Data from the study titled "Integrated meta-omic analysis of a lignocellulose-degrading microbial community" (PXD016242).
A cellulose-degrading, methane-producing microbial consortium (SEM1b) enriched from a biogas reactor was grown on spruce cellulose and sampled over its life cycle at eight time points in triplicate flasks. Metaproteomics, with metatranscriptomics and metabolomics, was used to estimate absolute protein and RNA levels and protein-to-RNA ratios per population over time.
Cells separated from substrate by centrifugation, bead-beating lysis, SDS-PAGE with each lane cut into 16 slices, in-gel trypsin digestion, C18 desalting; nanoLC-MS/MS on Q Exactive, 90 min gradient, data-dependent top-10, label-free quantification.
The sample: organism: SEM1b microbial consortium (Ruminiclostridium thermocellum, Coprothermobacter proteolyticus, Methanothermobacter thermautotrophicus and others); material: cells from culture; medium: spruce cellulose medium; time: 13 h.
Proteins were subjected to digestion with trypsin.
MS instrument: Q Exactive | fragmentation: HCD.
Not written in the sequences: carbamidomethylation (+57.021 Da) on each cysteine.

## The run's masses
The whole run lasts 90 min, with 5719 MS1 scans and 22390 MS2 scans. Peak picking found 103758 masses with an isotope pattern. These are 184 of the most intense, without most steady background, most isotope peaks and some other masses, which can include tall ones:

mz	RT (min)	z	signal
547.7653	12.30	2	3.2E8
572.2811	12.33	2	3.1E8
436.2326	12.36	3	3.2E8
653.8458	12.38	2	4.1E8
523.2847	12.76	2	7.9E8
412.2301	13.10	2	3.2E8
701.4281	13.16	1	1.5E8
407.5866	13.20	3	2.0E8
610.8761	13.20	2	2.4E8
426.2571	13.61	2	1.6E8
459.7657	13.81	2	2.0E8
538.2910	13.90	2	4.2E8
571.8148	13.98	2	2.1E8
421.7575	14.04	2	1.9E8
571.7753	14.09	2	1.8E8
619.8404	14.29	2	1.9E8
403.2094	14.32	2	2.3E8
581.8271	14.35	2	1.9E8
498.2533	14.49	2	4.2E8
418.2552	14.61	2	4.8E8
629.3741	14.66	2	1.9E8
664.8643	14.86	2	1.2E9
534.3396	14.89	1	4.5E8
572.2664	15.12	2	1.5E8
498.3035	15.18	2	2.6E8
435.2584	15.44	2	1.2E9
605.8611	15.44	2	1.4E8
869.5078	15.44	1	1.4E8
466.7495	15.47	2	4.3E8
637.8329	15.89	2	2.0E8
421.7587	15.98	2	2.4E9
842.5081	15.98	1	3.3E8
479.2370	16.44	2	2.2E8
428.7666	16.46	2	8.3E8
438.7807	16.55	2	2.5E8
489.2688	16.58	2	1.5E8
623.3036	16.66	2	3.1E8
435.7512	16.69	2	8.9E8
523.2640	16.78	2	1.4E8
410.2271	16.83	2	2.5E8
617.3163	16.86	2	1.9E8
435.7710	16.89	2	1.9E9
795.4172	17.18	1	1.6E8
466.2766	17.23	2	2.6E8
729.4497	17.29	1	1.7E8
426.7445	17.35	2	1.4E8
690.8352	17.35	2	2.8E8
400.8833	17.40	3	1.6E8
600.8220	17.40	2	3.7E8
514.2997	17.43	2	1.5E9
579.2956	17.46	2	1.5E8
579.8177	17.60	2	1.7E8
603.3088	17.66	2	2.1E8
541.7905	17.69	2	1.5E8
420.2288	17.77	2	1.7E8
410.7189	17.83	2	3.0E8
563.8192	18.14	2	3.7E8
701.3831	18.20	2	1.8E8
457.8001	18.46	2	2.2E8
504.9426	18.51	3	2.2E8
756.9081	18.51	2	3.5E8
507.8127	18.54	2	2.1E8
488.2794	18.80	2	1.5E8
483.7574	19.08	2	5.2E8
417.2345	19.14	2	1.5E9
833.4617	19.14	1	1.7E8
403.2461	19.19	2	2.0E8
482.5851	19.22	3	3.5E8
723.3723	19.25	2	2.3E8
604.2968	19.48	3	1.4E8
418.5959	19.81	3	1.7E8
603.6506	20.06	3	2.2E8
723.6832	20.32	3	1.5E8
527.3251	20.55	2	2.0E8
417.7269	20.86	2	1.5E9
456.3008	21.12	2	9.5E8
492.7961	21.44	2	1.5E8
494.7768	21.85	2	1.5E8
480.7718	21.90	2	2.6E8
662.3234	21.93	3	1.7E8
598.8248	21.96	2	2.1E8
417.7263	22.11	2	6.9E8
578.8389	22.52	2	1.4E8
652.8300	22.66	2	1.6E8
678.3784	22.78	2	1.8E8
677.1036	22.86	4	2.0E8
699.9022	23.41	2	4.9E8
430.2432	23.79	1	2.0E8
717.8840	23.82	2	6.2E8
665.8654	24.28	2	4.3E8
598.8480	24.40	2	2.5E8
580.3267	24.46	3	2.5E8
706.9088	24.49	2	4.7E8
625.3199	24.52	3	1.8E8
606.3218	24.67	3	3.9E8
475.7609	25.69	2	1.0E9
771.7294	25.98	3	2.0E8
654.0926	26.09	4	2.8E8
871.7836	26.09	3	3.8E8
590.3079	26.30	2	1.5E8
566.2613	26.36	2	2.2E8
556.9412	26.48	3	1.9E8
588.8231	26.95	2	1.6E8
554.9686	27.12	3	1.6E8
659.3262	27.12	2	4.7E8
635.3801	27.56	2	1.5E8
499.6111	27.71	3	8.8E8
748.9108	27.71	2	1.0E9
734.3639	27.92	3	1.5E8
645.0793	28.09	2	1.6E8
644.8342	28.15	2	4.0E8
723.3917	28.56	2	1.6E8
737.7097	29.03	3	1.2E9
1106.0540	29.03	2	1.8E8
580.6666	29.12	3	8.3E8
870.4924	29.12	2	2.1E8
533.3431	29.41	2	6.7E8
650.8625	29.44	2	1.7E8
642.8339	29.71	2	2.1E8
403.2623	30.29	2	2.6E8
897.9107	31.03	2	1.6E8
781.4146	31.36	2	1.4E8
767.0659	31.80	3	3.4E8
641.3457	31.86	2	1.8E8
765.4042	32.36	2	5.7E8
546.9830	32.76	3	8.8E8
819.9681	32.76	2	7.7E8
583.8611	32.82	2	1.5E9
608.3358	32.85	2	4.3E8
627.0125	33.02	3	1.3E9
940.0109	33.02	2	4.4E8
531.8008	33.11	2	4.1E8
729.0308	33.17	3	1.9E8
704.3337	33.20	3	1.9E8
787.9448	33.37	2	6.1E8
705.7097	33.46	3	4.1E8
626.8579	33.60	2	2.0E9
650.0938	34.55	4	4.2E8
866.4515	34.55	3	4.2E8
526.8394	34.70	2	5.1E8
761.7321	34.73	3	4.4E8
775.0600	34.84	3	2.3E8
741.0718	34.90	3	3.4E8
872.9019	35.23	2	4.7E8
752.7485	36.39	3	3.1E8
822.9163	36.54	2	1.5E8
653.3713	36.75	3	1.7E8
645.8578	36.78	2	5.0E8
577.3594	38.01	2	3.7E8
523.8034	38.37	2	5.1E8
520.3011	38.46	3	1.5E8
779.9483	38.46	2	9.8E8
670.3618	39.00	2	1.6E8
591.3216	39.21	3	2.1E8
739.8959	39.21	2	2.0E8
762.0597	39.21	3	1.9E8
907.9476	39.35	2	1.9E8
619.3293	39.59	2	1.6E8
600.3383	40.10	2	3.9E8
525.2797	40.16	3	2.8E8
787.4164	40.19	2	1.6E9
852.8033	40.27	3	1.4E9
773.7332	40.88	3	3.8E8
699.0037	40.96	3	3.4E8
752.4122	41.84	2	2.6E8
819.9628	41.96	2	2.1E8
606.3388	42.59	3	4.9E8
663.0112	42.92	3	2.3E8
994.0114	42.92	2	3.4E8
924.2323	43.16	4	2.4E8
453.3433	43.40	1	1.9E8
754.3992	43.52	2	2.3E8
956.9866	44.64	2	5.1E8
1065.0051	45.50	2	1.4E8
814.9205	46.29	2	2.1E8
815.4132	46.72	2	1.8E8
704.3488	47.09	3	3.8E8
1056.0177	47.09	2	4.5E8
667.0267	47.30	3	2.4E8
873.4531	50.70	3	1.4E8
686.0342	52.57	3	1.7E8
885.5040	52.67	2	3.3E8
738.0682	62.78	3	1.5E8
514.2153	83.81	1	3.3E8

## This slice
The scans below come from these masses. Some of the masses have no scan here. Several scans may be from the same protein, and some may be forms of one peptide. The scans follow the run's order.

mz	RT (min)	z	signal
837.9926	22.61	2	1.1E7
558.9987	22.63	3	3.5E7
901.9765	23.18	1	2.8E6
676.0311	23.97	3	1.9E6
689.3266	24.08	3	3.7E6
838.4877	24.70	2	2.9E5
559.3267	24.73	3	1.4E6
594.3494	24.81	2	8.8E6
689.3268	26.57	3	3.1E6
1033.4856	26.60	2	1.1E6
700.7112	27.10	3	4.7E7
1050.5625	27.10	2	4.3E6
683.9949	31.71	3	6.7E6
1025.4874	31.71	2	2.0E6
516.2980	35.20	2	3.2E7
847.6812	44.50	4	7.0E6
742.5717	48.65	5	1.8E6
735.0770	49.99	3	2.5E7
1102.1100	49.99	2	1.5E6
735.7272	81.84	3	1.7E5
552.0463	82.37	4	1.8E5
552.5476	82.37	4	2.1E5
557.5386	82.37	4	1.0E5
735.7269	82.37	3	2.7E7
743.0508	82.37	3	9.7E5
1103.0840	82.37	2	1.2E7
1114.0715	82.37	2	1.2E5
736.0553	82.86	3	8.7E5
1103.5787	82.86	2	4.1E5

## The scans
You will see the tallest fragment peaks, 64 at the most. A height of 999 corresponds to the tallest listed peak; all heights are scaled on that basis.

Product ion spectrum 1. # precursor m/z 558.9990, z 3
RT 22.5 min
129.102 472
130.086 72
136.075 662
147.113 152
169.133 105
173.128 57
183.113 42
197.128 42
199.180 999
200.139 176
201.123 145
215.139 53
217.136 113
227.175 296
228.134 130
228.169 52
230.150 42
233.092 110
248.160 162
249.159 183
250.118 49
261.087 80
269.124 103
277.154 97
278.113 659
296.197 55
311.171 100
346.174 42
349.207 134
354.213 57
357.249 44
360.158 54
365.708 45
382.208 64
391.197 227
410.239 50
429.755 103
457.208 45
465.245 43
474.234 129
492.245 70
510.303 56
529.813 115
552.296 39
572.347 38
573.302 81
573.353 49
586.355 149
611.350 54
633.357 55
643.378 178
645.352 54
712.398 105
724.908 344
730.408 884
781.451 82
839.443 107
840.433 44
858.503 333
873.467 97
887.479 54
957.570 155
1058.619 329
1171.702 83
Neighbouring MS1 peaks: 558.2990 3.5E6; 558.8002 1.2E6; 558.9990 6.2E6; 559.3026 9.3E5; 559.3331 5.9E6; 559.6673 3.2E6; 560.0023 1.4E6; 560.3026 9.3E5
Fragment annotation:
- y1-H2O, 129.102
- y1-NH3, 130.086
- immonium Y, 136.075
- y1, 147.113
- int TV-CO, 173.128
- int TV-H2O, 183.113
- int IT-H2O, 197.128
- a2, 199.180
- int NI-CO, 200.139
- int TV, 201.123
- int IT, 215.139
- b2, 227.175
- int NI, 228.134
- int VK, 228.169
- y2-H2O, 230.150
- y2, 248.160
- int LY-CO, 249.159
- int YN-CO, 250.118
- int PGN, 269.124
- int LY, 277.154
- int YN, 278.113
- y3, 349.207
- y7²⁺, 365.708
- int PGNI, 382.208
- int LYN, 391.197
- y8²⁺, 429.755
- int YNIT, 492.245
- y10²⁺, 529.813
- y11²⁺, 586.355
- y6, 633.357
- y12²⁺, 643.378
- y7-H2O, 712.398
- y13²⁺, 724.908
- y7, 730.408
- y14²⁺, 781.451
- y8, 858.503
- y9, 957.570
- y10, 1058.619
- y11, 1171.702
Matches:
  LLYNITVKPGNITTK | very strong

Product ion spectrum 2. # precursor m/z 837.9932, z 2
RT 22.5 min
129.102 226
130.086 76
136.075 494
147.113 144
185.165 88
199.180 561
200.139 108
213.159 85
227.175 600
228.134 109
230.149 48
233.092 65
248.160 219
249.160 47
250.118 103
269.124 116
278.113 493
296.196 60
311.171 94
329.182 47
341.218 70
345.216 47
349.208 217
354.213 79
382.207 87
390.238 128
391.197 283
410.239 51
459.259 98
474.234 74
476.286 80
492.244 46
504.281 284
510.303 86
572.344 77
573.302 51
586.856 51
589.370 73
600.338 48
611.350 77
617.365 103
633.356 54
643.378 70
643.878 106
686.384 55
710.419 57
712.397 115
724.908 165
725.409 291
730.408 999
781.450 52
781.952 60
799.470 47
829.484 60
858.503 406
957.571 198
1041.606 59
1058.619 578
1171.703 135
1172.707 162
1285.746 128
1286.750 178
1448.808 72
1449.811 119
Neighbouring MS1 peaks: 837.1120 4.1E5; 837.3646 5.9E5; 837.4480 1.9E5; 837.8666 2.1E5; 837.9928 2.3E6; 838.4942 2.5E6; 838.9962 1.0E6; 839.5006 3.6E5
Same neutral mass as scan 1, at another charge and at about the same time. Shared peaks include that scan's y7, y8, y9, y10, y11, y12²⁺, y13²⁺ and y14²⁺.
Fragment annotation:
- y1-H2O, 129.102
- y1-NH3, 130.086
- immonium Y, 136.075
- y1, 147.113
- a2, 199.180
- int NI-CO, 200.139
- b2, 227.175
- int NI, 228.134
- y2-H2O, 230.149
- y2, 248.160
- int YN-CO, 250.118
- int PGN, 269.124
- int YN, 278.113
- int NIT-H2O, 311.171
- int NIT, 329.182
- y3, 349.208
- int PGNI, 382.207
- b3, 390.238
- int LYN, 391.197
- a4, 476.286
- int YNIT, 492.244
- b4, 504.281
- a5, 589.370
- b5-NH3, 600.338
- b5, 617.365
- y6, 633.356
- y12²⁺, 643.378
- y12²⁺ iso1, 643.878
- y7-H2O, 712.397
- y13²⁺, 724.908
- y13²⁺ iso1, 725.409
- y7, 730.408
- y14²⁺, 781.450
- y14²⁺ iso1, 781.952
- b7-H2O, 799.470
- p-NH3²⁺, 829.484
- y8, 858.503
- y9, 957.571
- y10, 1058.619
- y11, 1171.703
- y11 iso1, 1172.707
- y12, 1285.746
- y12 iso1, 1286.750
- y13, 1448.808
- y13 iso1, 1449.811
Matches:
  LLYNITVKPGNITTK | very strong

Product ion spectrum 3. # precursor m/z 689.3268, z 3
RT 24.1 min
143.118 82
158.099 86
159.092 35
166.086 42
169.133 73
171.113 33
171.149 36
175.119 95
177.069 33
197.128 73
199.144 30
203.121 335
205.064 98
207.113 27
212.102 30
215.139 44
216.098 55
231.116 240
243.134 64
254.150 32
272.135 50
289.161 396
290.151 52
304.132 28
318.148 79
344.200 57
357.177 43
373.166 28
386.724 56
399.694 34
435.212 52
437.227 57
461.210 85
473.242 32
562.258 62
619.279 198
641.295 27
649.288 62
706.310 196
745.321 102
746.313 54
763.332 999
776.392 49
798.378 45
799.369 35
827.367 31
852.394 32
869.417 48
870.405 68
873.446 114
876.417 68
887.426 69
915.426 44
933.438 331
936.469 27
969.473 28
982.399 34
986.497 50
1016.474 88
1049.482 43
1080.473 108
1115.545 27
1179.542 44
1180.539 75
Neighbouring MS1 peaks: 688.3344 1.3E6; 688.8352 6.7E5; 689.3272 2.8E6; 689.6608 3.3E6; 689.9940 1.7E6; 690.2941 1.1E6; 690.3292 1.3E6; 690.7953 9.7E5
Fragment annotation:
- int AV-CO, 143.118
- int AV, 171.113
- y1, 175.119
- int M(ox)G-CO, 177.069
- a2, 203.121
- int M(ox)G, 205.064
- int LE-CO, 215.139
- int GTG, 216.098
- b2, 231.116
- int LE, 243.134
- y2-NH3, 272.135
- y2, 289.161
- int VM(ox)G, 304.132
- int AVM(ox), 318.148
- b3, 344.200
- int LEN, 357.177
- y8-H2O²⁺, 373.166
- y4, 461.210
- b4, 473.242
- y5, 562.258
- y6, 619.279
- b6-NH3, 641.295
- y7, 706.310
- y8-H2O, 745.321
- y8-NH3, 746.313
- y8, 763.332
- b8-H2O, 798.378
- b8-NH3, 799.369
- b9-H2O, 869.417
- b9-NH3, 870.405
- y9, 876.417
- b9, 887.426
- y10-H2O, 915.426
- y10, 933.438
- b10-NH3, 969.473
- b10, 986.497
- y11-CH4SO, 1016.474
- y11, 1080.473
- y12-CH4SO, 1115.545
- y12, 1179.542
Matches:
  MVLENAGTAVM(ox)GIGSGTGDNR | very strong

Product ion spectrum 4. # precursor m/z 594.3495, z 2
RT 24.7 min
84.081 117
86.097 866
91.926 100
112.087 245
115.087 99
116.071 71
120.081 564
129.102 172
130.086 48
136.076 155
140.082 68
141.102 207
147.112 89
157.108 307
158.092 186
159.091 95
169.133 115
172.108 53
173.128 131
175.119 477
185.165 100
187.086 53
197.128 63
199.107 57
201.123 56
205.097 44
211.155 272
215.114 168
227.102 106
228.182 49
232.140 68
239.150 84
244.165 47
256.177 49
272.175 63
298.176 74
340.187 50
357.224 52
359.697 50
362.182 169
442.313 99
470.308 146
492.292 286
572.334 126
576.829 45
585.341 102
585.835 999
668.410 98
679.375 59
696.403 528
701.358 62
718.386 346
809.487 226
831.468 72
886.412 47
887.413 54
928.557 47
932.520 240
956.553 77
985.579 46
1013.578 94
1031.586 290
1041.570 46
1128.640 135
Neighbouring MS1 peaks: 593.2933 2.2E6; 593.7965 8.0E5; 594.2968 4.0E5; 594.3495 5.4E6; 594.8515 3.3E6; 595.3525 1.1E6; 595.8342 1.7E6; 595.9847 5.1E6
Fragment annotation:
- immonium L/I, 86.097
- immonium R-NH3, 112.087
- immonium F, 120.081
- y1-H2O, 157.108
- y1-NH3, 158.092
- int VT-CO, 173.128
- y1, 175.119
- int PE-CO, 199.107
- int VT, 201.123
- int FG, 205.097
- y2-NH3, 215.114
- int PE, 227.102
- a2, 228.182
- y2, 232.140
- b2-NH3, 239.150
- b2, 256.177
- int IPE, 340.187
- b3, 357.224
- y6²⁺, 359.697
- y3-NH3, 362.182
- a4, 442.313
- b4, 470.308
- y4, 492.292
- p-H2O²⁺, 585.341
- p-NH3²⁺, 585.835
- a6, 668.410
- b6-NH3, 679.375
- b6, 696.403
- y6-NH3, 701.358
- y6, 718.386
- b7, 809.487
- y7, 831.468
- a8, 928.557
- y8, 932.520
- b8, 956.553
- a9, 985.579
- b9, 1013.578
- y9, 1031.586
Matches:
  RVTIPEIFGR | very strong

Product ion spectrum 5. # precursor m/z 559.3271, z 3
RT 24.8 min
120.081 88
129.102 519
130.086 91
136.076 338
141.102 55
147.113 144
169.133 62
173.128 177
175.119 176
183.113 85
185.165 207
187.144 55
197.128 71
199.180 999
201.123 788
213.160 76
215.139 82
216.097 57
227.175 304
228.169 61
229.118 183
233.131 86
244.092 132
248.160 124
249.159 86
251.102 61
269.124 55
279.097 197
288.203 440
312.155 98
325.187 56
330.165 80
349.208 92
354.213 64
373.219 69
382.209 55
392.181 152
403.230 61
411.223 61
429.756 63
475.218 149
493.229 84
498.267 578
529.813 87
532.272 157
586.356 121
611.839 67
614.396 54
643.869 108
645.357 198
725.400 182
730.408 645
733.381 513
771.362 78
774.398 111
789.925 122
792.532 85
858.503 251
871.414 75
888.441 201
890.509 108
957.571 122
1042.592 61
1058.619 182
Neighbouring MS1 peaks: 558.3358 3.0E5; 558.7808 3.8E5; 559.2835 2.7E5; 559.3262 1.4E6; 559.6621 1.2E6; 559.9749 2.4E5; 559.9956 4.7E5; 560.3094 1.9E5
Compared with scan 1, the neutral mass is about 0.98 Da heavier. Shared peaks include scan 1's y3, y7, y8, y8²⁺, y9, y10, y10²⁺ and y11²⁺. Moved by the same mass, divided by the ion's charge: scan 1's y12²⁺ to 643.869, y13²⁺ to 725.400.
Fragment annotation:
- y1-H2O, 129.102
- y1-NH3, 130.086
- immonium Y, 136.076
- y1, 147.113
- a2, 199.180
- b2, 227.175
- y2, 248.160
- int PGN, 269.124
- int N(deam)IT-H2O, 312.155
- int N(deam)IT, 330.165
- y3, 349.208
- int PGNI, 382.209
- int LYN(deam), 392.181
- y8²⁺, 429.756
- int YN(deam)IT, 493.229
- y10²⁺, 529.813
- y11²⁺, 586.356
- y12²⁺, 643.869
- y13²⁺, 725.400
- y7, 730.408
- y8, 858.503
- y9, 957.571
- y10, 1058.619
Matches:
  LLYN(deam)ITVKPGNITTK | very strong

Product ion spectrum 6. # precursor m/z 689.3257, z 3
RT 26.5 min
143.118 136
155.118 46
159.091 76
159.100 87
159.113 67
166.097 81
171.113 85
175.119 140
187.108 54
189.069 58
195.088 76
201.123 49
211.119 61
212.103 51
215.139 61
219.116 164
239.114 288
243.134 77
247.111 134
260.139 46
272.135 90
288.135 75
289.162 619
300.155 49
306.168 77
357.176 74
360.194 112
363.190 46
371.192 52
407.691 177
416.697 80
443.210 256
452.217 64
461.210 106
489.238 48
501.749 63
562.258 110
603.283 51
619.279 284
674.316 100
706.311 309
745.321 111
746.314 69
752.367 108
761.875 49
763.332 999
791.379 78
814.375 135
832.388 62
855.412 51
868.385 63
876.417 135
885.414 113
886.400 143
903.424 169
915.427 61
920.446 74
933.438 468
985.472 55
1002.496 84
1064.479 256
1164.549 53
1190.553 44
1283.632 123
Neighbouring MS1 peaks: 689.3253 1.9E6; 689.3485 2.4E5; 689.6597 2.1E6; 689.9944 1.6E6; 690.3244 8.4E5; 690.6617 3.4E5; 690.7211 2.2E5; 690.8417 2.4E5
The same precursor as scan 3, but 2 min later. A modification may sit on another residue here, which would move the fragments between the two sites. Recurring here: scan 3's y2, y4, y5, y6, y7, y8, y9 and y10.
Fragment annotation:
- int AV-CO, 143.118
- int AV, 171.113
- y1, 175.119
- int MG, 189.069
- int LE-CO, 215.139
- a2, 219.116
- int LE, 243.134
- b2, 247.111
- y2-NH3, 272.135
- int VMG, 288.135
- y2, 289.162
- int LEN, 357.176
- b3, 360.194
- y4, 461.210
- b4, 489.238
- y5, 562.258
- b5, 603.283
- y6, 619.279
- b6, 674.316
- y7, 706.311
- y8-H2O, 745.321
- y8, 763.332
- b8-H2O, 814.375
- b8, 832.388
- y9, 876.417
- b9-H2O, 885.414
- b9-NH3, 886.400
- b9, 903.424
- y10-H2O, 915.427
- y10, 933.438
- b10-NH3, 985.472
- b10, 1002.496
- y11, 1064.479
- b12, 1190.553
Matches:
  M(ox)VLENAGTAVMGIGSGTGDNR | very strong

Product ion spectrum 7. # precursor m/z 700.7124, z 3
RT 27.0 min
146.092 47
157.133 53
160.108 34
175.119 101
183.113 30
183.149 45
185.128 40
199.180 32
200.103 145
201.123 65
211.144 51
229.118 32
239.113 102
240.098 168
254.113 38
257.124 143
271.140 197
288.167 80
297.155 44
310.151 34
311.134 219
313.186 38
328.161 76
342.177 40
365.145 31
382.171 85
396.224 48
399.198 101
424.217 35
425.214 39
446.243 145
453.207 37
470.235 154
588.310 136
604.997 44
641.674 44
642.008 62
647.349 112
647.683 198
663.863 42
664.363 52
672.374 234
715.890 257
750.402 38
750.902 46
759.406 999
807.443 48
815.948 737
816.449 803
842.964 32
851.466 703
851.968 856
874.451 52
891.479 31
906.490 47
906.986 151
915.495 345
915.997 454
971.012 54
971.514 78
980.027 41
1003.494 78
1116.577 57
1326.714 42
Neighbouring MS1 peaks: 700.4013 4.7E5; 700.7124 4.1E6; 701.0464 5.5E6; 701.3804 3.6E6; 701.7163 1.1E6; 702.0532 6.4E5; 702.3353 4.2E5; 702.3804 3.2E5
Fragment annotation:
- int AI-CO, 157.133
- y1, 175.119
- int IS-H2O, 183.113
- int PL-CO, 183.149
- int AI, 185.128
- int AQ, 200.103
- int IS, 201.123
- int PL, 211.144
- b3-NH3, 254.113
- int QQ, 257.124
- b3, 271.140
- int QAI, 313.186
- int AQQ, 328.161
- b4-NH3, 382.171
- b4, 399.198
- y8²⁺, 446.243
- b5-NH3, 453.207
- b5, 470.235
- y6, 588.310
- y12-NH3²⁺, 663.863
- y12-NH3²⁺ iso1, 664.363
- y12²⁺, 672.374
- y13²⁺, 715.890
- y14-H2O²⁺, 750.402
- y14-H2O²⁺ iso1, 750.902
- y14²⁺, 759.406
- y15-NH3²⁺, 807.443
- y15²⁺, 815.948
- y15²⁺ iso1, 816.449
- y16²⁺, 851.466
- y16²⁺ iso1, 851.968
- y8-NH3, 874.451
- y8, 891.479
- y17-H2O²⁺, 906.490
- y17-NH3²⁺, 906.986
- y17²⁺, 915.495
- y17²⁺ iso1, 915.997
- y18-NH3²⁺, 971.012
- y18-NH3²⁺ iso1, 971.514
- y9-NH3, 1003.494
- y10-NH3, 1116.577
- y12-NH3, 1326.714
Matches:
  AAQQAISSPLLEFRPTGASR | strong

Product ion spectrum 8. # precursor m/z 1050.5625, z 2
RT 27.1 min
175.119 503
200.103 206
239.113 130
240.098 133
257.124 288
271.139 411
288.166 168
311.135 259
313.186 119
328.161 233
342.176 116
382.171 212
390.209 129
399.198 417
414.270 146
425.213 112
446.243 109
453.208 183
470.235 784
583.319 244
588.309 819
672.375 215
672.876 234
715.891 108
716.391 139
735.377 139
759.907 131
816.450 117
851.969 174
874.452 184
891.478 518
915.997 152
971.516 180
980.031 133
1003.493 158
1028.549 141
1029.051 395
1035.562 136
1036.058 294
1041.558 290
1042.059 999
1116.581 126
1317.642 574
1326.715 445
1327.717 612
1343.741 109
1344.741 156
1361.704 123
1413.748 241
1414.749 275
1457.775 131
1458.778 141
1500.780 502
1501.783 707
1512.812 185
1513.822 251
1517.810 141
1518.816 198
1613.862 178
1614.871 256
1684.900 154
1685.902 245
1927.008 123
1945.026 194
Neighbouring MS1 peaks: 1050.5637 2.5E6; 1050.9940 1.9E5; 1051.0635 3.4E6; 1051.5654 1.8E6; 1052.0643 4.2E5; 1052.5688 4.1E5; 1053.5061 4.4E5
The same neutral mass as scan 7, in a different charge state and at about the same time. Shared peaks include that scan's b3, b4, b5, y1, y6, y8, y12²⁺ and y13²⁺.
Fragment annotation:
- y1, 175.119
- int AQ, 200.103
- int QQ, 257.124
- b3, 271.139
- int QAI, 313.186
- int AQQ, 328.161
- b4-NH3, 382.171
- y4, 390.209
- b4, 399.198
- b5-NH3, 453.208
- b5, 470.235
- b6, 583.319
- y6, 588.309
- y12²⁺, 672.375
- y12²⁺ iso1, 672.876
- y13²⁺, 715.891
- y13²⁺ iso1, 716.391
- y8-NH3, 874.452
- y8, 891.478
- y9-NH3, 1003.493
- p-H2O²⁺, 1041.558
- y10-NH3, 1116.581
- y12-NH3, 1326.715
- y12-NH3 iso1, 1327.717
- y12, 1343.741
- y12 iso1, 1344.741
- y13-NH3, 1413.748
- y13-NH3 iso1, 1414.749
- y14-NH3, 1500.780
- y14-NH3 iso1, 1501.783
- b14, 1512.812
- b14 iso1, 1513.822
- y14, 1517.810
- y14 iso1, 1518.816
- y15-NH3, 1613.862
- y15-NH3 iso1, 1614.871
- y16-NH3, 1684.900
- y16-NH3 iso1, 1685.902
Matches:
  AAQQAISSPLLEFRPTGASR | very strong

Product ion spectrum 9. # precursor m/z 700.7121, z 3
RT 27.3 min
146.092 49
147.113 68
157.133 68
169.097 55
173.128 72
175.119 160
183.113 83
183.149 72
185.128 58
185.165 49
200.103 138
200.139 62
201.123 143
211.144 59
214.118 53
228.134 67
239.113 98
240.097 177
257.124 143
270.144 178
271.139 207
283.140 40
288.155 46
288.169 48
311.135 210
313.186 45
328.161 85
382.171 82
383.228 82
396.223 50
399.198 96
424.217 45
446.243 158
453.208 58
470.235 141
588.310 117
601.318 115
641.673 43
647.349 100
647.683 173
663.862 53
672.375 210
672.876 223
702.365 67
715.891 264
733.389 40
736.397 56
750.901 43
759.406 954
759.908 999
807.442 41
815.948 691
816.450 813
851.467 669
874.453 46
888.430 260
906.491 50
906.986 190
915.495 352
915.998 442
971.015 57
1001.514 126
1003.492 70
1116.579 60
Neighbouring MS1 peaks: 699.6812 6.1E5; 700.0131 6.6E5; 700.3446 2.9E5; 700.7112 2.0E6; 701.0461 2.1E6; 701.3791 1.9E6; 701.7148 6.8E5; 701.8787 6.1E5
The same precursor as scan 7 and at about the same time. Recurring here: that scan's y6, y8²⁺, y12²⁺, y13²⁺, y14²⁺, y15²⁺, y16²⁺ and y17²⁺.
Fragment annotation:
- int AI-CO, 157.133
- int IS-CO, 173.128
- y1, 175.119
- int IS-H2O, 183.113
- int PL-CO, 183.149
- int AI, 185.128
- int AQ, 200.103
- int IS, 201.123
- int PL, 211.144
- int QQ, 257.124
- int ISS-H2O, 270.144
- b3, 271.139
- int ISS, 288.155
- int QAI, 313.186
- int AQQ, 328.161
- b4-NH3, 382.171
- b4, 399.198
- y8²⁺, 446.243
- b5-NH3, 453.208
- b5, 470.235
- y6, 588.310
- y12-NH3²⁺, 663.862
- y12²⁺, 672.375
- y12²⁺ iso1, 672.876
- y13²⁺, 715.891
- y14²⁺, 759.406
- y14²⁺ iso1, 759.908
- y15-NH3²⁺, 807.442
- y15²⁺, 815.948
- y15²⁺ iso1, 816.450
- y16²⁺, 851.467
- y8-NH3, 874.453
- y17-H2O²⁺, 906.491
- y17-NH3²⁺, 906.986
- y17²⁺, 915.495
- y17²⁺ iso1, 915.998
- y18-NH3²⁺, 971.015
- y9-NH3, 1003.492
- y10-NH3, 1116.579
Matches:
  AAQQAISSPLLEFRPTGASR | strong

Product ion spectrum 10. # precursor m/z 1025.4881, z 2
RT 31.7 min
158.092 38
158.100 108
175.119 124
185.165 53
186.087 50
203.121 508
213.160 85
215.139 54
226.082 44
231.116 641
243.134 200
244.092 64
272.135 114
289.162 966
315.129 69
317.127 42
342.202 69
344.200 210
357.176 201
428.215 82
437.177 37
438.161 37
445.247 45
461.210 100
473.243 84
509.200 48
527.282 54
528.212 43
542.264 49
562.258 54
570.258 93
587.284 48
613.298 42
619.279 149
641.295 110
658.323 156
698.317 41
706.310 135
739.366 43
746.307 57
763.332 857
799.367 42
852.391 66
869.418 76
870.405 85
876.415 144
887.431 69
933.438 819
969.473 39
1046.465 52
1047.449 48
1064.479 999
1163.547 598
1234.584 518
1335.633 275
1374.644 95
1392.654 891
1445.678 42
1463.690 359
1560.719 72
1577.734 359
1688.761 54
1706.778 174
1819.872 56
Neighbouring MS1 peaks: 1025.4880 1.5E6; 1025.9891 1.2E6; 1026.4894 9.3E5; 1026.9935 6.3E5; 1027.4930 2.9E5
Compared with scan 6, the neutral mass is about 15.99 Da lighter. Recurring here: scan 6's y4, y5, y6, y7, y8, y9, y10 and y11. Shifted by that mass: scan 6's b2 to 231.116, b3 to 344.200, b4 to 473.243, b5 to 587.284, b6 to 658.323.
Fragment annotation:
- y1-NH3, 158.092
- y1, 175.119
- int VL-CO, 185.165
- int NA, 186.087
- a2, 203.121
- int VL, 213.160
- int LE-CO, 215.139
- int EN-H2O, 226.082
- b2, 231.116
- int LE, 243.134
- int EN, 244.092
- y2-NH3, 272.135
- y2, 289.162
- int ENA, 315.129
- int VLE, 342.202
- b3, 344.200
- int LEN, 357.176
- int LENA, 428.215
- a4, 445.247
- y4, 461.210
- b4, 473.243
- y5, 562.258
- b5-NH3, 570.258
- b5, 587.284
- y6, 619.279
- b6-NH3, 641.295
- b6, 658.323
- b7-NH3, 698.317
- y7, 706.310
- y8-NH3, 746.307
- y8, 763.332
- b8-NH3, 799.367
- b9-H2O, 869.418
- b9-NH3, 870.405
- y9, 876.415
- b9, 887.431
- y10, 933.438
- b10-NH3, 969.473
- y11-H2O, 1046.465
- y11-NH3, 1047.449
- y11, 1064.479
- y12, 1163.547
- y13, 1234.584
- y14, 1335.633
- y15-H2O, 1374.644
- y15, 1392.654
- y16-H2O, 1445.678
- y16, 1463.690
- y17-NH3, 1560.719
- y17, 1577.734
- y18-H2O, 1688.761
- y18, 1706.778
- y19, 1819.872
Matches:
  MVLENAGTAVMGIGSGTGDNR | very strong

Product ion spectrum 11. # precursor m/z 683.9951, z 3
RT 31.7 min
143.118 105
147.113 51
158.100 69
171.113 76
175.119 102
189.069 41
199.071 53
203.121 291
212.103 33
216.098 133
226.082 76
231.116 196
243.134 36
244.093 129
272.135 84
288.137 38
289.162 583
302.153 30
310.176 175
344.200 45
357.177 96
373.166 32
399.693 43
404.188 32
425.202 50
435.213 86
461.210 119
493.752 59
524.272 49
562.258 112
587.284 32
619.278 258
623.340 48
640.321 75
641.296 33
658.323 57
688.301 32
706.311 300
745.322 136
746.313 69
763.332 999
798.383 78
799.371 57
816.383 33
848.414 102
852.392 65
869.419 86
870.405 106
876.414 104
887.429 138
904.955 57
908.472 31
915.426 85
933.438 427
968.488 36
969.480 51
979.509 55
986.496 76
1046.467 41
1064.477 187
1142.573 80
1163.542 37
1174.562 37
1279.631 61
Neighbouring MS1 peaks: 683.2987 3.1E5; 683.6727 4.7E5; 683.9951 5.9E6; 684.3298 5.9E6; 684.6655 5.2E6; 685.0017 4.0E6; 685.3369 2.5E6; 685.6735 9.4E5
The same neutral mass as scan 10, in a different charge state and at about the same time. The peaks in common include scan 10's y5, y6, y7, y8, y9, y10, y11 and y12.
Fragment annotation:
- int AV-CO, 143.118
- int AV, 171.113
- y1, 175.119
- int MG, 189.069
- a2, 203.121
- int GTG, 216.098
- int EN-H2O, 226.082
- b2, 231.116
- int LE, 243.134
- int EN, 244.093
- y2-NH3, 272.135
- int VMG, 288.137
- y2, 289.162
- int AVM, 302.153
- b3, 344.200
- int LEN, 357.177
- y8-H2O²⁺, 373.166
- y3, 404.188
- y4, 461.210
- y5, 562.258
- b5, 587.284
- y6, 619.278
- b6-NH3, 641.296
- b6, 658.323
- y7-H2O, 688.301
- y7, 706.311
- y8-H2O, 745.322
- y8-NH3, 746.313
- y8, 763.332
- b8-H2O, 798.383
- b8-NH3, 799.371
- b9-H2O, 869.419
- b9-NH3, 870.405
- y9, 876.414
- b9, 887.429
- y10-H2O, 915.426
- y10, 933.438
- b10-H2O, 968.488
- b10, 986.496
- y11-H2O, 1046.467
- y11, 1064.477
- y12, 1163.542
- b12, 1174.562
Matches:
  MVLENAGTAVMGIGSGTGDNR | very strong

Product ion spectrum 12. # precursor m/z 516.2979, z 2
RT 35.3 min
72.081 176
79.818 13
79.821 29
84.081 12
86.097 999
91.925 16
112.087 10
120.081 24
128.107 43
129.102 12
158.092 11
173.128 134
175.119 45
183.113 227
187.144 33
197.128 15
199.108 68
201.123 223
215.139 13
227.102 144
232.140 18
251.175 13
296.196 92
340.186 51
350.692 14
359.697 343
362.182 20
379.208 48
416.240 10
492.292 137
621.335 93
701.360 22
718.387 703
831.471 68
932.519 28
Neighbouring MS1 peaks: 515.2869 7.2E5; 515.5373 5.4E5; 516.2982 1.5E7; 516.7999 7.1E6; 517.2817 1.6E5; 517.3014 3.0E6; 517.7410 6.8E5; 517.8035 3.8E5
Compared with scan 4, the neutral mass is about 156.10 Da lighter. The peaks in common include that scan's y1, y2, y4, y6, y6²⁺, y7 and y8. Moved by the same mass: that scan's b3 to 201.123 (b2 here).
Fragment annotation:
- immonium V, 72.081
- immonium L/I, 86.097
- immonium R-NH3, 112.087
- immonium F, 120.081
- y1-NH3, 158.092
- a2, 173.128
- y1, 175.119
- b2-H2O, 183.113
- int TI-CO, 187.144
- int TI-H2O, 197.128
- int PE-CO, 199.108
- b2, 201.123
- int TI, 215.139
- int PE, 227.102
- y2, 232.140
- b3-H2O, 296.196
- int IPE, 340.186
- y6-H2O²⁺, 350.692
- y6²⁺, 359.697
- y3-NH3, 362.182
- y3, 379.208
- y7²⁺, 416.240
- y4, 492.292
- y5, 621.335
- y6-NH3, 701.360
- y6, 718.387
- y7, 831.471
- y8, 932.519
Matches:
  VTIPEIFGR | very strong

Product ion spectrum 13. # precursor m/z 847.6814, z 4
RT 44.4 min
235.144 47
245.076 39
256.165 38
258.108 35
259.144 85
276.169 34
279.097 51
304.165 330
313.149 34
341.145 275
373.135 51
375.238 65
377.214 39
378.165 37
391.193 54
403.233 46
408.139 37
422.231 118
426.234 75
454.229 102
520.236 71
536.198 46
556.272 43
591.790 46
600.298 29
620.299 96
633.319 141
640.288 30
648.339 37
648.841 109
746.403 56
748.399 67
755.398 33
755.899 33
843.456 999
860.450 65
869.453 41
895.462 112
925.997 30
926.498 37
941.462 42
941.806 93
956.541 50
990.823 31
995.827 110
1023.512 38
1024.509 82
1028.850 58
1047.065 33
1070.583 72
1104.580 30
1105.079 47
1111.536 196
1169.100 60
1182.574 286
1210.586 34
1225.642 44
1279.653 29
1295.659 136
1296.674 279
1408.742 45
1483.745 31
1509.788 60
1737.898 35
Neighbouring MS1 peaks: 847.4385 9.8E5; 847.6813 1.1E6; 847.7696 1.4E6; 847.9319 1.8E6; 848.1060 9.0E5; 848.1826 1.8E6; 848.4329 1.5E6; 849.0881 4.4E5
Fragment annotation:
- int DE, 245.076
- int GVV, 256.165
- int EQ, 258.108
- y2, 276.169
- int YD, 279.097
- b3, 304.165
- int DEQ, 373.135
- a4, 375.238
- y3, 377.214
- int VYD, 378.165
- b4, 403.233
- int YDE, 408.139
- int YDEQ, 536.198
- y9²⁺, 556.272
- y10²⁺, 591.790
- y5, 620.299
- y11²⁺, 648.339
- y6, 748.399
- y13²⁺, 755.398
- y13²⁺ iso1, 755.899
- y15-H2O²⁺, 860.450
- y15²⁺, 869.453
- y7, 895.462
- y16²⁺, 925.997
- y16²⁺ iso1, 926.498
- y25³⁺, 995.827
- y8, 1024.509
- y26³⁺, 1028.850
- y18²⁺, 1047.065
- y19²⁺, 1104.580
- y19²⁺ iso1, 1105.079
- y9, 1111.536
- y20²⁺, 1169.100
- y10, 1182.574
- y21²⁺, 1225.642
- y11, 1295.659
- y12, 1408.742
- y13, 1509.788
- y15, 1737.898
Matches:
  FGVVYDEQLEDNKIEVTLIASEFKNETTR | very strong

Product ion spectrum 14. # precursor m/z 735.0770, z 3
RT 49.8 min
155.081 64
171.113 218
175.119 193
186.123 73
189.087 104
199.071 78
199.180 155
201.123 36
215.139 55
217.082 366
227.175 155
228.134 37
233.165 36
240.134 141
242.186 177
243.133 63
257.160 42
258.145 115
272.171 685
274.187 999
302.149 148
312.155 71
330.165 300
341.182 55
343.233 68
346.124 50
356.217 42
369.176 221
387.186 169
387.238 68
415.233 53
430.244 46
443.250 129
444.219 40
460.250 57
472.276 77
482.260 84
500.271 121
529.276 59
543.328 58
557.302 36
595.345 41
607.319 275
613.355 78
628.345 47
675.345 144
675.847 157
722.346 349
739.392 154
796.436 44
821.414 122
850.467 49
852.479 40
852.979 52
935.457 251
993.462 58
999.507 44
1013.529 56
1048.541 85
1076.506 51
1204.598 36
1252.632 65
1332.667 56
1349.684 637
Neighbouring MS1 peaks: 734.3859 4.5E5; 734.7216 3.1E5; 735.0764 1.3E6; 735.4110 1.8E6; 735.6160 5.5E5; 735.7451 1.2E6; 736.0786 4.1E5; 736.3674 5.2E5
Fragment annotation:
- int PG, 155.081
- b2, 171.113
- y1, 175.119
- int SE-CO, 189.087
- int SE-H2O, 199.071
- int II-CO, 199.180
- int IS, 201.123
- int EI-CO, 215.139
- int SE, 217.082
- int II, 227.175
- int IN, 228.134
- b3-H2O, 240.134
- int LK, 242.186
- int EI, 243.133
- y2-NH3, 257.160
- b3, 258.145
- y2, 274.187
- int PGF, 302.149
- int ISE-H2O, 312.155
- int ISE, 330.165
- int EII, 356.217
- b4-H2O, 369.176
- b4, 387.186
- int PGFI, 415.233
- int KPGF, 430.244
- int ISEI, 443.250
- y4, 460.250
- a5, 472.276
- b5-H2O, 482.260
- b5, 500.271
- int PGFIN, 529.276
- b6-H2O, 595.345
- y5, 607.319
- b6, 613.355
- int PGFINV, 628.345
- y12²⁺, 675.345
- y12²⁺ iso1, 675.847
- y6, 722.346
- y13²⁺, 739.392
- y7, 821.414
- y15²⁺, 852.479
- y15²⁺ iso1, 852.979
- y8, 935.457
- y9, 1048.541
- y11, 1252.632
- y12-NH3, 1332.667
- y12, 1349.684
Matches:
  GISEIILKPGFINVDFADVR | very strong

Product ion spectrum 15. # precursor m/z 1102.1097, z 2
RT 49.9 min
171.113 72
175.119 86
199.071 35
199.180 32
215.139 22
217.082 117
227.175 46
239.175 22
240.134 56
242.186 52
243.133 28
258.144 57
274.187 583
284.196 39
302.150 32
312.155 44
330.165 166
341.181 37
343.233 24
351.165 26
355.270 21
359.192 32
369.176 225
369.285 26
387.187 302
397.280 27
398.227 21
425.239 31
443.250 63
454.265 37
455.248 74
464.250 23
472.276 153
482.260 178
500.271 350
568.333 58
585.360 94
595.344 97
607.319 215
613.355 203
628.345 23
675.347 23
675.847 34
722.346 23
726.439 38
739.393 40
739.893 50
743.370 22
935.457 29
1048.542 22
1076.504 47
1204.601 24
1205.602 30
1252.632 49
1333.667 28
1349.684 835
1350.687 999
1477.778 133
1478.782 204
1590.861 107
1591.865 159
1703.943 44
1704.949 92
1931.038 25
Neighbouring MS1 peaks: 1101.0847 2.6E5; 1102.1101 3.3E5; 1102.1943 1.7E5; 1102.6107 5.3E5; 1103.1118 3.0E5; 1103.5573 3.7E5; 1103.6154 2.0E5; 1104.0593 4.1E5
Same neutral mass as scan 14, in a different charge state and at about the same time. The peaks in common include that scan's y5, y6, y8, y9, y11, y12, y12²⁺ and y13²⁺.
Fragment annotation:
- b2, 171.113
- y1, 175.119
- int SE-H2O, 199.071
- int II-CO, 199.180
- int EI-CO, 215.139
- int SE, 217.082
- int II, 227.175
- b3-H2O, 240.134
- int LK, 242.186
- int EI, 243.133
- b3, 258.144
- y2, 274.187
- int PGF, 302.150
- int ISE-H2O, 312.155
- int ISE, 330.165
- int ILK, 355.270
- a4, 359.192
- b4-H2O, 369.176
- b4, 387.187
- int ISEI, 443.250
- a5, 472.276
- b5-H2O, 482.260
- b5, 500.271
- a6, 585.360
- b6-H2O, 595.344
- y5, 607.319
- b6, 613.355
- int PGFINV, 628.345
- y12²⁺, 675.347
- y12²⁺ iso1, 675.847
- y6, 722.346
- b7, 726.439
- y13²⁺, 739.393
- y13²⁺ iso1, 739.893
- y8, 935.457
- y9, 1048.542
- y11, 1252.632
- y12, 1349.684
- y12 iso1, 1350.687
- y13, 1477.778
- y13 iso1, 1478.782
- y14, 1590.861
- y14 iso1, 1591.865
- y15, 1703.943
Matches:
  GISEIILKPGFINVDFADVR | very strong

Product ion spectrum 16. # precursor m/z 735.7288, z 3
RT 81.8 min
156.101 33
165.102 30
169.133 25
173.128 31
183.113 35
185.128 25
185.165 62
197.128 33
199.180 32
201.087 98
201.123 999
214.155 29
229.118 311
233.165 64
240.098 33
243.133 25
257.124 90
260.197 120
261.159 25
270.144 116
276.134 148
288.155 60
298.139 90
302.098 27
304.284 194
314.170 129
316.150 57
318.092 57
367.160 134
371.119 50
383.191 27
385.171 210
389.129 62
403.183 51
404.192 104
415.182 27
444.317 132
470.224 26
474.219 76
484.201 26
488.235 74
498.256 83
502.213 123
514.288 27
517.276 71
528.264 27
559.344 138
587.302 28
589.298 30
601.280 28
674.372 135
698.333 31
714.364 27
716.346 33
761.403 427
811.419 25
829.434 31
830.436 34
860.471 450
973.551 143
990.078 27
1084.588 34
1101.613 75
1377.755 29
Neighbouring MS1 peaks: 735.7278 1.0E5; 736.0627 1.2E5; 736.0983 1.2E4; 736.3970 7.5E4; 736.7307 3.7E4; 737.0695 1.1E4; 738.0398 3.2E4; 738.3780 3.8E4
Fragment annotation:
- int IA, 185.128
- int AE, 201.087
- a2, 201.123
- b2, 229.118
- int IF-CO, 233.165
- int EI, 243.133
- int QQ, 257.124
- y2, 260.197
- int IF, 261.159
- int FQ, 276.134
- a3, 288.155
- b3-H2O, 298.139
- int DDA, 302.098
- int IAE, 314.170
- b3, 316.150
- int SDD, 318.092
- b4-H2O, 385.171
- int SDDA, 389.129
- b4, 403.183
- int FQQ, 404.192
- int DDAL, 415.182
- y4, 444.317
- b5-H2O, 498.256
- int IFQQ, 517.276
- y5, 559.344
- b6, 587.302
- y6, 674.372
- b7-H2O, 698.333
- b7, 716.346
- y7, 761.403
- b8-H2O, 811.419
- b8, 829.434
- y8, 860.471
- y9, 973.551
- y10-NH3, 1084.588
- y10, 1101.613
Matches:
  DISSIAEIFQQIVSDDALIK | very strong

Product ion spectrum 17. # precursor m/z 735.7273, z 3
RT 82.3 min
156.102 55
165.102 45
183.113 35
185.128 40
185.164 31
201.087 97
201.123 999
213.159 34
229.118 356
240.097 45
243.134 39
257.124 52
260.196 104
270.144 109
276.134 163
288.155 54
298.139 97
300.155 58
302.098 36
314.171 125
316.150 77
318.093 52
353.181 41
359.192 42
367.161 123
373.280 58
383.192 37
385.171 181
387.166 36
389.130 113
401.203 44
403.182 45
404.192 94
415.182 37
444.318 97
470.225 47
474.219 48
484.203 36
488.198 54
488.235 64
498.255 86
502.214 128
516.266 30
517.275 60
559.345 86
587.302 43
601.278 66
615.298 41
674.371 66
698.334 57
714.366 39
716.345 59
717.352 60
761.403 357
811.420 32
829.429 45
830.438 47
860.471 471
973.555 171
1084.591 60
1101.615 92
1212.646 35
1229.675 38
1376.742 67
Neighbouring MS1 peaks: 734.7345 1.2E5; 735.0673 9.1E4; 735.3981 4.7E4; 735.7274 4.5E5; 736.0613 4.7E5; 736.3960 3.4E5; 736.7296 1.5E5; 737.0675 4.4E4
Same precursor as scan 16 and at about the same time. The peaks in common include scan 16's y2, y4, y5, y6, y7, y8, y9 and y10.
Fragment annotation:
- int IA, 185.128
- int IV-CO, 185.164
- int AE, 201.087
- a2, 201.123
- int IV, 213.159
- b2, 229.118
- int EI, 243.134
- int QQ, 257.124
- y2, 260.196
- int FQ, 276.134
- a3, 288.155
- b3-H2O, 298.139
- int DAL, 300.155
- int DDA, 302.098
- int IAE, 314.171
- b3, 316.150
- int SDD, 318.093
- int SSIA, 359.192
- y3, 373.280
- b4-H2O, 385.171
- int SDDA, 389.130
- int SIAE, 401.203
- b4, 403.182
- int FQQ, 404.192
- int DDAL, 415.182
- y4, 444.318
- b5-H2O, 498.255
- b5, 516.266
- int IFQQ, 517.275
- y5, 559.345
- b6, 587.302
- y6, 674.371
- b7-H2O, 698.334
- b7, 716.345
- y7, 761.403
- b8-H2O, 811.420
- b8, 829.429
- b8 iso1, 830.438
- y8, 860.471
- y9, 973.555
- y10-NH3, 1084.591
- y10, 1101.615
- y11-NH3, 1212.646
- y11, 1229.675
- y12, 1376.742
Matches:
  DISSIAEIFQQIVSDDALIK | very strong

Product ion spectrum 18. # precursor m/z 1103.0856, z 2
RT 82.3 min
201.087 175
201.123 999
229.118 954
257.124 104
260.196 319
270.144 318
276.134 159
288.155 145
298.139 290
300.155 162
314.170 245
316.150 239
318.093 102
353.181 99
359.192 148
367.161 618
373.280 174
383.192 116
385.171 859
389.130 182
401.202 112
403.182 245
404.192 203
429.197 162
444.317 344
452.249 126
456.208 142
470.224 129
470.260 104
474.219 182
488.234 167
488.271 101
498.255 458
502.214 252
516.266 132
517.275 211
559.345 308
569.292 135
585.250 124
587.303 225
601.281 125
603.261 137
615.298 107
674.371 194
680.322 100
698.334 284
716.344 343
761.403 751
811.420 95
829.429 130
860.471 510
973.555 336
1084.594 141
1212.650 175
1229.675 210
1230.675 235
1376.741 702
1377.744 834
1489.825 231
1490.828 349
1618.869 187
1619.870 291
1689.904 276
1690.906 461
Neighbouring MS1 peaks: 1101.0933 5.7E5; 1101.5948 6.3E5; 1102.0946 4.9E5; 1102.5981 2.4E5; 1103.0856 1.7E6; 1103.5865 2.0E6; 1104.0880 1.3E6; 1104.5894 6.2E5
Same neutral mass as scan 17, in a different charge state and at about the same time. Shared peaks include that scan's y4, y5, y6, y7, y8, y9, y11 and y12.
Fragment annotation:
- int AE, 201.087
- a2, 201.123
- b2, 229.118
- int QQ, 257.124
- y2, 260.196
- int FQ, 276.134
- a3, 288.155
- b3-H2O, 298.139
- int DAL, 300.155
- int IAE, 314.170
- b3, 316.150
- int SDD, 318.093
- int SSIA, 359.192
- y3, 373.280
- b4-H2O, 385.171
- int SDDA, 389.130
- int SIAE, 401.202
- b4, 403.182
- int FQQ, 404.192
- y4, 444.317
- a5, 488.271
- b5-H2O, 498.255
- b5, 516.266
- int IFQQ, 517.275
- y5, 559.345
- b6-H2O, 569.292
- b6, 587.303
- y6, 674.371
- b7-H2O, 698.334
- b7, 716.344
- y7, 761.403
- b8-H2O, 811.420
- b8, 829.429
- y8, 860.471
- y9, 973.555
- y10-NH3, 1084.594
- y11-NH3, 1212.650
- y11, 1229.675
- y11 iso1, 1230.675
- y12, 1376.741
- y12 iso1, 1377.744
- y13, 1489.825
- y13 iso1, 1490.828
- y14, 1618.869
- y14 iso1, 1619.870
- y15, 1689.904
- y15 iso1, 1690.906
Matches:
  DISSIAEIFQQIVSDDALIK | very strong

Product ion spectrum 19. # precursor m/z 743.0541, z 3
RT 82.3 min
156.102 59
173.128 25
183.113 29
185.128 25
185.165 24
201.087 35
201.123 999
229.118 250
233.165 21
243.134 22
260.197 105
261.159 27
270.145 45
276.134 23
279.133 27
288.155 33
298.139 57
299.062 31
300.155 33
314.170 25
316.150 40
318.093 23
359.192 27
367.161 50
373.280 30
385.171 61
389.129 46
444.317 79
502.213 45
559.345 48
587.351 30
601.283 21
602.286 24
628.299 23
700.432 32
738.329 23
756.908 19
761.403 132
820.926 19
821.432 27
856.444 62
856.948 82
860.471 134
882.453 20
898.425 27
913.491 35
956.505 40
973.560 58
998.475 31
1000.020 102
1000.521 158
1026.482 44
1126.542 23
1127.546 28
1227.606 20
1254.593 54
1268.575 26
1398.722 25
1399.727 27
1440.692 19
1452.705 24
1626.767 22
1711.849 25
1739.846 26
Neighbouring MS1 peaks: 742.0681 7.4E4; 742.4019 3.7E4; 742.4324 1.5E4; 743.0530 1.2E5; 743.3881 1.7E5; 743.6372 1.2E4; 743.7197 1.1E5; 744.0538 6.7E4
Relative to scan 16, the neutral mass is about 21.98 Da heavier. The peaks in common include that scan's b2, b3, y2, y4, y5, y7, y8 and y9. Shifted by that mass: scan 16's b7 to 738.329.
Fragment annotation:
- int IA, 185.128
- a2, 201.123
- b2, 229.118
- int IF-CO, 233.165
- y2, 260.197
- int IF, 261.159
- int FQ, 276.134
- a3, 288.155
- b3-H2O, 298.139
- int DAL, 300.155
- b3, 316.150
- int SDD, 318.093
- int SSIA, 359.192
- y3, 373.280
- b4-H2O, 385.171
- int SDDA, 389.129
- y4, 444.317
- y5, 559.345
- b7, 738.329
- y7, 761.403
- y14²⁺, 820.926
- y14²⁺ iso1, 821.432
- y15²⁺, 856.444
- y15²⁺ iso1, 856.948
- y8, 860.471
- y17²⁺, 956.505
- y9, 973.560
- b9, 998.475
- y18²⁺, 1000.020
- y18²⁺ iso1, 1000.521
- b10, 1126.542
- b10 iso1, 1127.546
- b11, 1254.593
Matches:
  DISSIAEIFQQIVSDDALIK and a sodium ion in place of a proton (+21.982 Da), position not fixed by the fragments | strong

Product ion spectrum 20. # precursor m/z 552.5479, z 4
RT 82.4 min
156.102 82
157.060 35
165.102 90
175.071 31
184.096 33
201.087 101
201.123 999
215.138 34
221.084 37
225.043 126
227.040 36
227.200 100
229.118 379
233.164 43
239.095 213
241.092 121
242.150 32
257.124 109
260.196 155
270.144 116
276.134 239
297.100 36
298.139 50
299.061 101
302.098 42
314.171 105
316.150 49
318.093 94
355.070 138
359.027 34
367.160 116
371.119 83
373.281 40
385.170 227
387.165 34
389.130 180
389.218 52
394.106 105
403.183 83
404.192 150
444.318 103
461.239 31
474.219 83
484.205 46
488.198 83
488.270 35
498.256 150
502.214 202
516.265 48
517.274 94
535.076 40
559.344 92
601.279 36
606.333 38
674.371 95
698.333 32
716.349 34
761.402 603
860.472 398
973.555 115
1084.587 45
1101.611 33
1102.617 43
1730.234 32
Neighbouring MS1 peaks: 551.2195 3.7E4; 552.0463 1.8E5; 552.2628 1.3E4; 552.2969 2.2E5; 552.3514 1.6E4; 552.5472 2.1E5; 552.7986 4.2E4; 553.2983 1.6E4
Fragment annotation:
- int SS-H2O, 157.060
- int SS, 175.071
- int AE, 201.087
- a2, 201.123
- b2, 229.118
- int QI, 242.150
- int QQ, 257.124
- y2, 260.196
- int FQ, 276.134
- b3-H2O, 298.139
- int DDA, 302.098
- int IAE, 314.171
- b3, 316.150
- int SDD, 318.093
- y3, 373.281
- b4-H2O, 385.170
- int SDDA, 389.130
- int IFQ, 389.218
- b4, 403.183
- int FQQ, 404.192
- y4, 444.318
- int AEIF, 461.239
- a5, 488.270
- b5-H2O, 498.256
- b5, 516.265
- int IFQQ, 517.274
- y5, 559.344
- y11-H2O²⁺, 606.333
- y6, 674.371
- b7-H2O, 698.333
- b7, 716.349
- y7, 761.402
- y8, 860.472
- y9, 973.555
- y10-NH3, 1084.587
- y10, 1101.611
- y10 iso1, 1102.617
Matches:
  DISSIAEIFQQIVSDDALIK as its M+2 isotope | very strong

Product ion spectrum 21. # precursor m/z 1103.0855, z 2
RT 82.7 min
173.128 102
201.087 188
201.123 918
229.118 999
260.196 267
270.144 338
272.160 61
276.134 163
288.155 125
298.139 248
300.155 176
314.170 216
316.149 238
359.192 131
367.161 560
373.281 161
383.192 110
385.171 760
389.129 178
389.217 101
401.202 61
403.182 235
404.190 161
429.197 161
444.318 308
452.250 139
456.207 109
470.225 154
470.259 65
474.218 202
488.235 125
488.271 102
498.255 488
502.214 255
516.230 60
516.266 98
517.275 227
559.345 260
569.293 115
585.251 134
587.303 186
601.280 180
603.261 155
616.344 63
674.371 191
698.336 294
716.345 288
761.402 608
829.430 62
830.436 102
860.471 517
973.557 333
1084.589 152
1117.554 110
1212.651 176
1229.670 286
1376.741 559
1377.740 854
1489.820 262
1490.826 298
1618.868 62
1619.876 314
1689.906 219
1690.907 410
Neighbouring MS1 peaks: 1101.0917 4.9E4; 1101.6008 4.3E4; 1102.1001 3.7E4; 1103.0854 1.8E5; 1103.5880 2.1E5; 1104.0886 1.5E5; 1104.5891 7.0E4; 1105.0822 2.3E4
The same precursor as scan 18 and at about the same time. Recurring here: scan 18's y7, y8, y9, y11, y12, y13, y14 and y15.
Fragment annotation:
- int AE, 201.087
- a2, 201.123
- b2, 229.118
- y2, 260.196
- int SIA, 272.160
- int FQ, 276.134
- a3, 288.155
- b3-H2O, 298.139
- int DAL, 300.155
- int IAE, 314.170
- b3, 316.149
- int SSIA, 359.192
- y3, 373.281
- b4-H2O, 385.171
- int SDDA, 389.129
- int IFQ, 389.217
- int SIAE, 401.202
- b4, 403.182
- int FQQ, 404.190
- y4, 444.318
- a5, 488.271
- b5-H2O, 498.255
- b5, 516.266
- int IFQQ, 517.275
- y5, 559.345
- b6-H2O, 569.293
- b6, 587.303
- y6, 674.371
- b7-H2O, 698.336
- b7, 716.345
- y7, 761.402
- b8, 829.430
- y8, 860.471
- y9, 973.557
- y10-NH3, 1084.589
- y11-NH3, 1212.651
- y11, 1229.670
- y12, 1376.741
- y12 iso1, 1377.740
- y13, 1489.820
- y13 iso1, 1490.826
- y14, 1618.868
- y15, 1689.906
- y15 iso1, 1690.907
Matches:
  DISSIAEIFQQIVSDDALIK | very strong

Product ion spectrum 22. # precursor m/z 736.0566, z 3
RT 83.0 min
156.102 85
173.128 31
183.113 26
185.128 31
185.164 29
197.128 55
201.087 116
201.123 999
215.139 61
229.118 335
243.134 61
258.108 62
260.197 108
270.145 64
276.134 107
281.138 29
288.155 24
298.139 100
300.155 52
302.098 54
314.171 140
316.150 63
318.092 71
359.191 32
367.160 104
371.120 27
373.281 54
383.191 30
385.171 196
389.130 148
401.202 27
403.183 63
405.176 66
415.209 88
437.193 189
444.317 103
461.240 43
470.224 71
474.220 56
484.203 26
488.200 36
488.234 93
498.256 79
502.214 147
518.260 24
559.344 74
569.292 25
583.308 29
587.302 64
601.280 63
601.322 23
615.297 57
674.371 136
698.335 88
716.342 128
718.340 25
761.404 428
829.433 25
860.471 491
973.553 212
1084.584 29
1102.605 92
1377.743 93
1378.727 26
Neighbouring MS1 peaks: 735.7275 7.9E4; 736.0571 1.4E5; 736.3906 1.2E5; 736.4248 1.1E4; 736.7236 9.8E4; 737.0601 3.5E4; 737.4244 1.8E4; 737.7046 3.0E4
Against scan 16, the neutral mass is about 0.98 Da heavier. The peaks in common include scan 16's b8, y2, y4, y5, y6, y7, y8 and y9. Moved by the same mass: that scan's y10 to 1102.605.
Fragment annotation:
- int IA, 185.128
- int AE, 201.087
- a2, 201.123
- int EI-CO, 215.139
- b2, 229.118
- int EI, 243.134
- int QQ(deam), 258.108
- y2, 260.197
- int FQ, 276.134
- a3, 288.155
- b3-H2O, 298.139
- int DAL, 300.155
- int DDA, 302.098
- int IAE, 314.171
- b3, 316.150
- int SDD, 318.092
- int SSIA, 359.191
- y3, 373.281
- b4-H2O, 385.171
- int SDDA, 389.130
- int SIAE, 401.202
- b4, 403.183
- int FQQ(deam), 405.176
- y4, 444.317
- int AEIF, 461.240
- b5-H2O, 498.256
- int EIFQ, 518.260
- y5, 559.344
- b6-H2O, 569.292
- b6, 587.302
- y6, 674.371
- b7-H2O, 698.335
- b7, 716.342
- y7, 761.404
- b8, 829.433
- y8, 860.471
- y9, 973.553
- y10-H2O, 1084.584
- y10, 1102.605
Matches:
  DISSIAEIFQQ(deam)IVSDDALIK | moderate
  DISSIAEIFQ(deam)QIVSDDALIK | very weak

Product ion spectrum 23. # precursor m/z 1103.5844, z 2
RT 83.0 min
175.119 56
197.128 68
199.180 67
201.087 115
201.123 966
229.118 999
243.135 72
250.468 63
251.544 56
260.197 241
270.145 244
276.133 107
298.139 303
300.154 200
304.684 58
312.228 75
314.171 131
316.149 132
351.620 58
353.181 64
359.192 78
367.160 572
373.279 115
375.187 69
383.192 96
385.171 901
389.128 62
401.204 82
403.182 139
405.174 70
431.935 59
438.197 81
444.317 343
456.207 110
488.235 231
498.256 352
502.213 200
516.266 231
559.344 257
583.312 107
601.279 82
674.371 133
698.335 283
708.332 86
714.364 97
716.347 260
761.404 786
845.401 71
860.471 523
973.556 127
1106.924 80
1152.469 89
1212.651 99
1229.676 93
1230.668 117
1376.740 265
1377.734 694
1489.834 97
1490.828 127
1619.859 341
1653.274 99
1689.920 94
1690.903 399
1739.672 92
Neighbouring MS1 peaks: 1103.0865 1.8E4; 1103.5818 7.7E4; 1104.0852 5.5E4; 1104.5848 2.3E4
Relative to scan 16, the neutral mass is about 0.99 Da heavier. Recurring here: that scan's b7, y2, y4, y5, y6, y7, y8 and y9.
Fragment annotation:
- int AE, 201.087
- a2, 201.123
- b2, 229.118
- int EI, 243.135
- y2, 260.197
- b3-H2O, 298.139
- int DAL, 300.154
- int IAE, 314.171
- b3, 316.149
- int SSIA, 359.192
- y3, 373.279
- a4, 375.187
- b4-H2O, 385.171
- int SDDA, 389.128
- int SIAE, 401.204
- b4, 403.182
- int FQ(deam)Q, 405.174
- y4, 444.317
- b5-H2O, 498.256
- b5, 516.266
- y5, 559.344
- y6, 674.371
- b7-H2O, 698.335
- b7, 716.347
- y7, 761.404
- y8, 860.471
- y9, 973.556
- y11-H2O, 1212.651
- y12, 1377.734
- y14, 1619.859
- y15, 1690.903
Matches:
  DISSIAEIFQ(deam)QIVSDDALIK | weak
  DISSIAEIFQQ(deam)IVSDDALIK | very weak
  DISSIAEIFQQIVSDDALIK as its M+1 isotope | very weak

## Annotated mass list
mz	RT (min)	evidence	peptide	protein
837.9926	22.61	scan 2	LLYNITVKPGNITTK	ftsZ
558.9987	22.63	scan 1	LLYNITVKPGNITTK	ftsZ
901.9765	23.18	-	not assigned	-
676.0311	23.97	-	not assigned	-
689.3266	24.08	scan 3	MVLENAGTAVM(ox)GIGSGTGDNR	ftsZ
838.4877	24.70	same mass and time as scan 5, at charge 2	LLYN(deam)ITVKPGNITTK	ftsZ
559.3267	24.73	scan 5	LLYN(deam)ITVKPGNITTK	ftsZ
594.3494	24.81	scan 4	RVTIPEIFGR	ftsZ
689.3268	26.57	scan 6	M(ox)VLENAGTAVMGIGSGTGDNR	ftsZ
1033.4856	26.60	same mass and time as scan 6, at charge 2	M(ox)VLENAGTAVMGIGSGTGDNR	ftsZ
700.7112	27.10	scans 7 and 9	AAQQAISSPLLEFRPTGASR	ftsZ
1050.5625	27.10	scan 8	AAQQAISSPLLEFRPTGASR	ftsZ
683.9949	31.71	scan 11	MVLENAGTAVMGIGSGTGDNR	ftsZ
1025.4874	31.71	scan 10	MVLENAGTAVMGIGSGTGDNR	ftsZ
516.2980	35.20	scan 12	VTIPEIFGR	ftsZ
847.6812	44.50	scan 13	FGVVYDEQLEDNKIEVTLIASEFKNETTR	ftsZ
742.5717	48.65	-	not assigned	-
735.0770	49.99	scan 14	GISEIILKPGFINVDFADVR	ftsZ
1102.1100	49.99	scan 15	GISEIILKPGFINVDFADVR	ftsZ
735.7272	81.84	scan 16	DISSIAEIFQQIVSDDALIK	ftsZ
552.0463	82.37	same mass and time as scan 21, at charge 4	DISSIAEIFQQIVSDDALIK	ftsZ
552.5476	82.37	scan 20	DISSIAEIFQQIVSDDALIK as its M+2 isotope	ftsZ
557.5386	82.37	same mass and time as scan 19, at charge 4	DISSIAEIFQQIVSDDALIK plus a sodium ion in place of a proton (+21.982 Da), site not determined	ftsZ
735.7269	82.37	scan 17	DISSIAEIFQQIVSDDALIK	ftsZ
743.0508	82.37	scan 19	DISSIAEIFQQIVSDDALIK plus a sodium ion in place of a proton (+21.982 Da), site not determined	ftsZ
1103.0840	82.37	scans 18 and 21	DISSIAEIFQQIVSDDALIK	ftsZ
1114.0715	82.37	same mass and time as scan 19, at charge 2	DISSIAEIFQQIVSDDALIK with a sodium ion in place of a proton (+21.982 Da) (unlocalised)	ftsZ
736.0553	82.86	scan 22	DISSIAEIFQQ(deam)IVSDDALIK (site uncertain)	ftsZ
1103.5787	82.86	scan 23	DISSIAEIFQ(deam)QIVSDDALIK (modification uncertain)	ftsZ

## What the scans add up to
- Scans 1, 2, 3, 4, 5, 6, 7, 8, 9, 10, 11, 12, 13, 14, 15, 16, 17, 18, 19, 20, 21, 22 and 23: 8 peptides of Cell division protein FtsZ (ftsZ, B5Y8D3, Coprothermobacter proteolyticus). These scans cover residues 199-239, 243-326 and 343-352 of its 352 residues.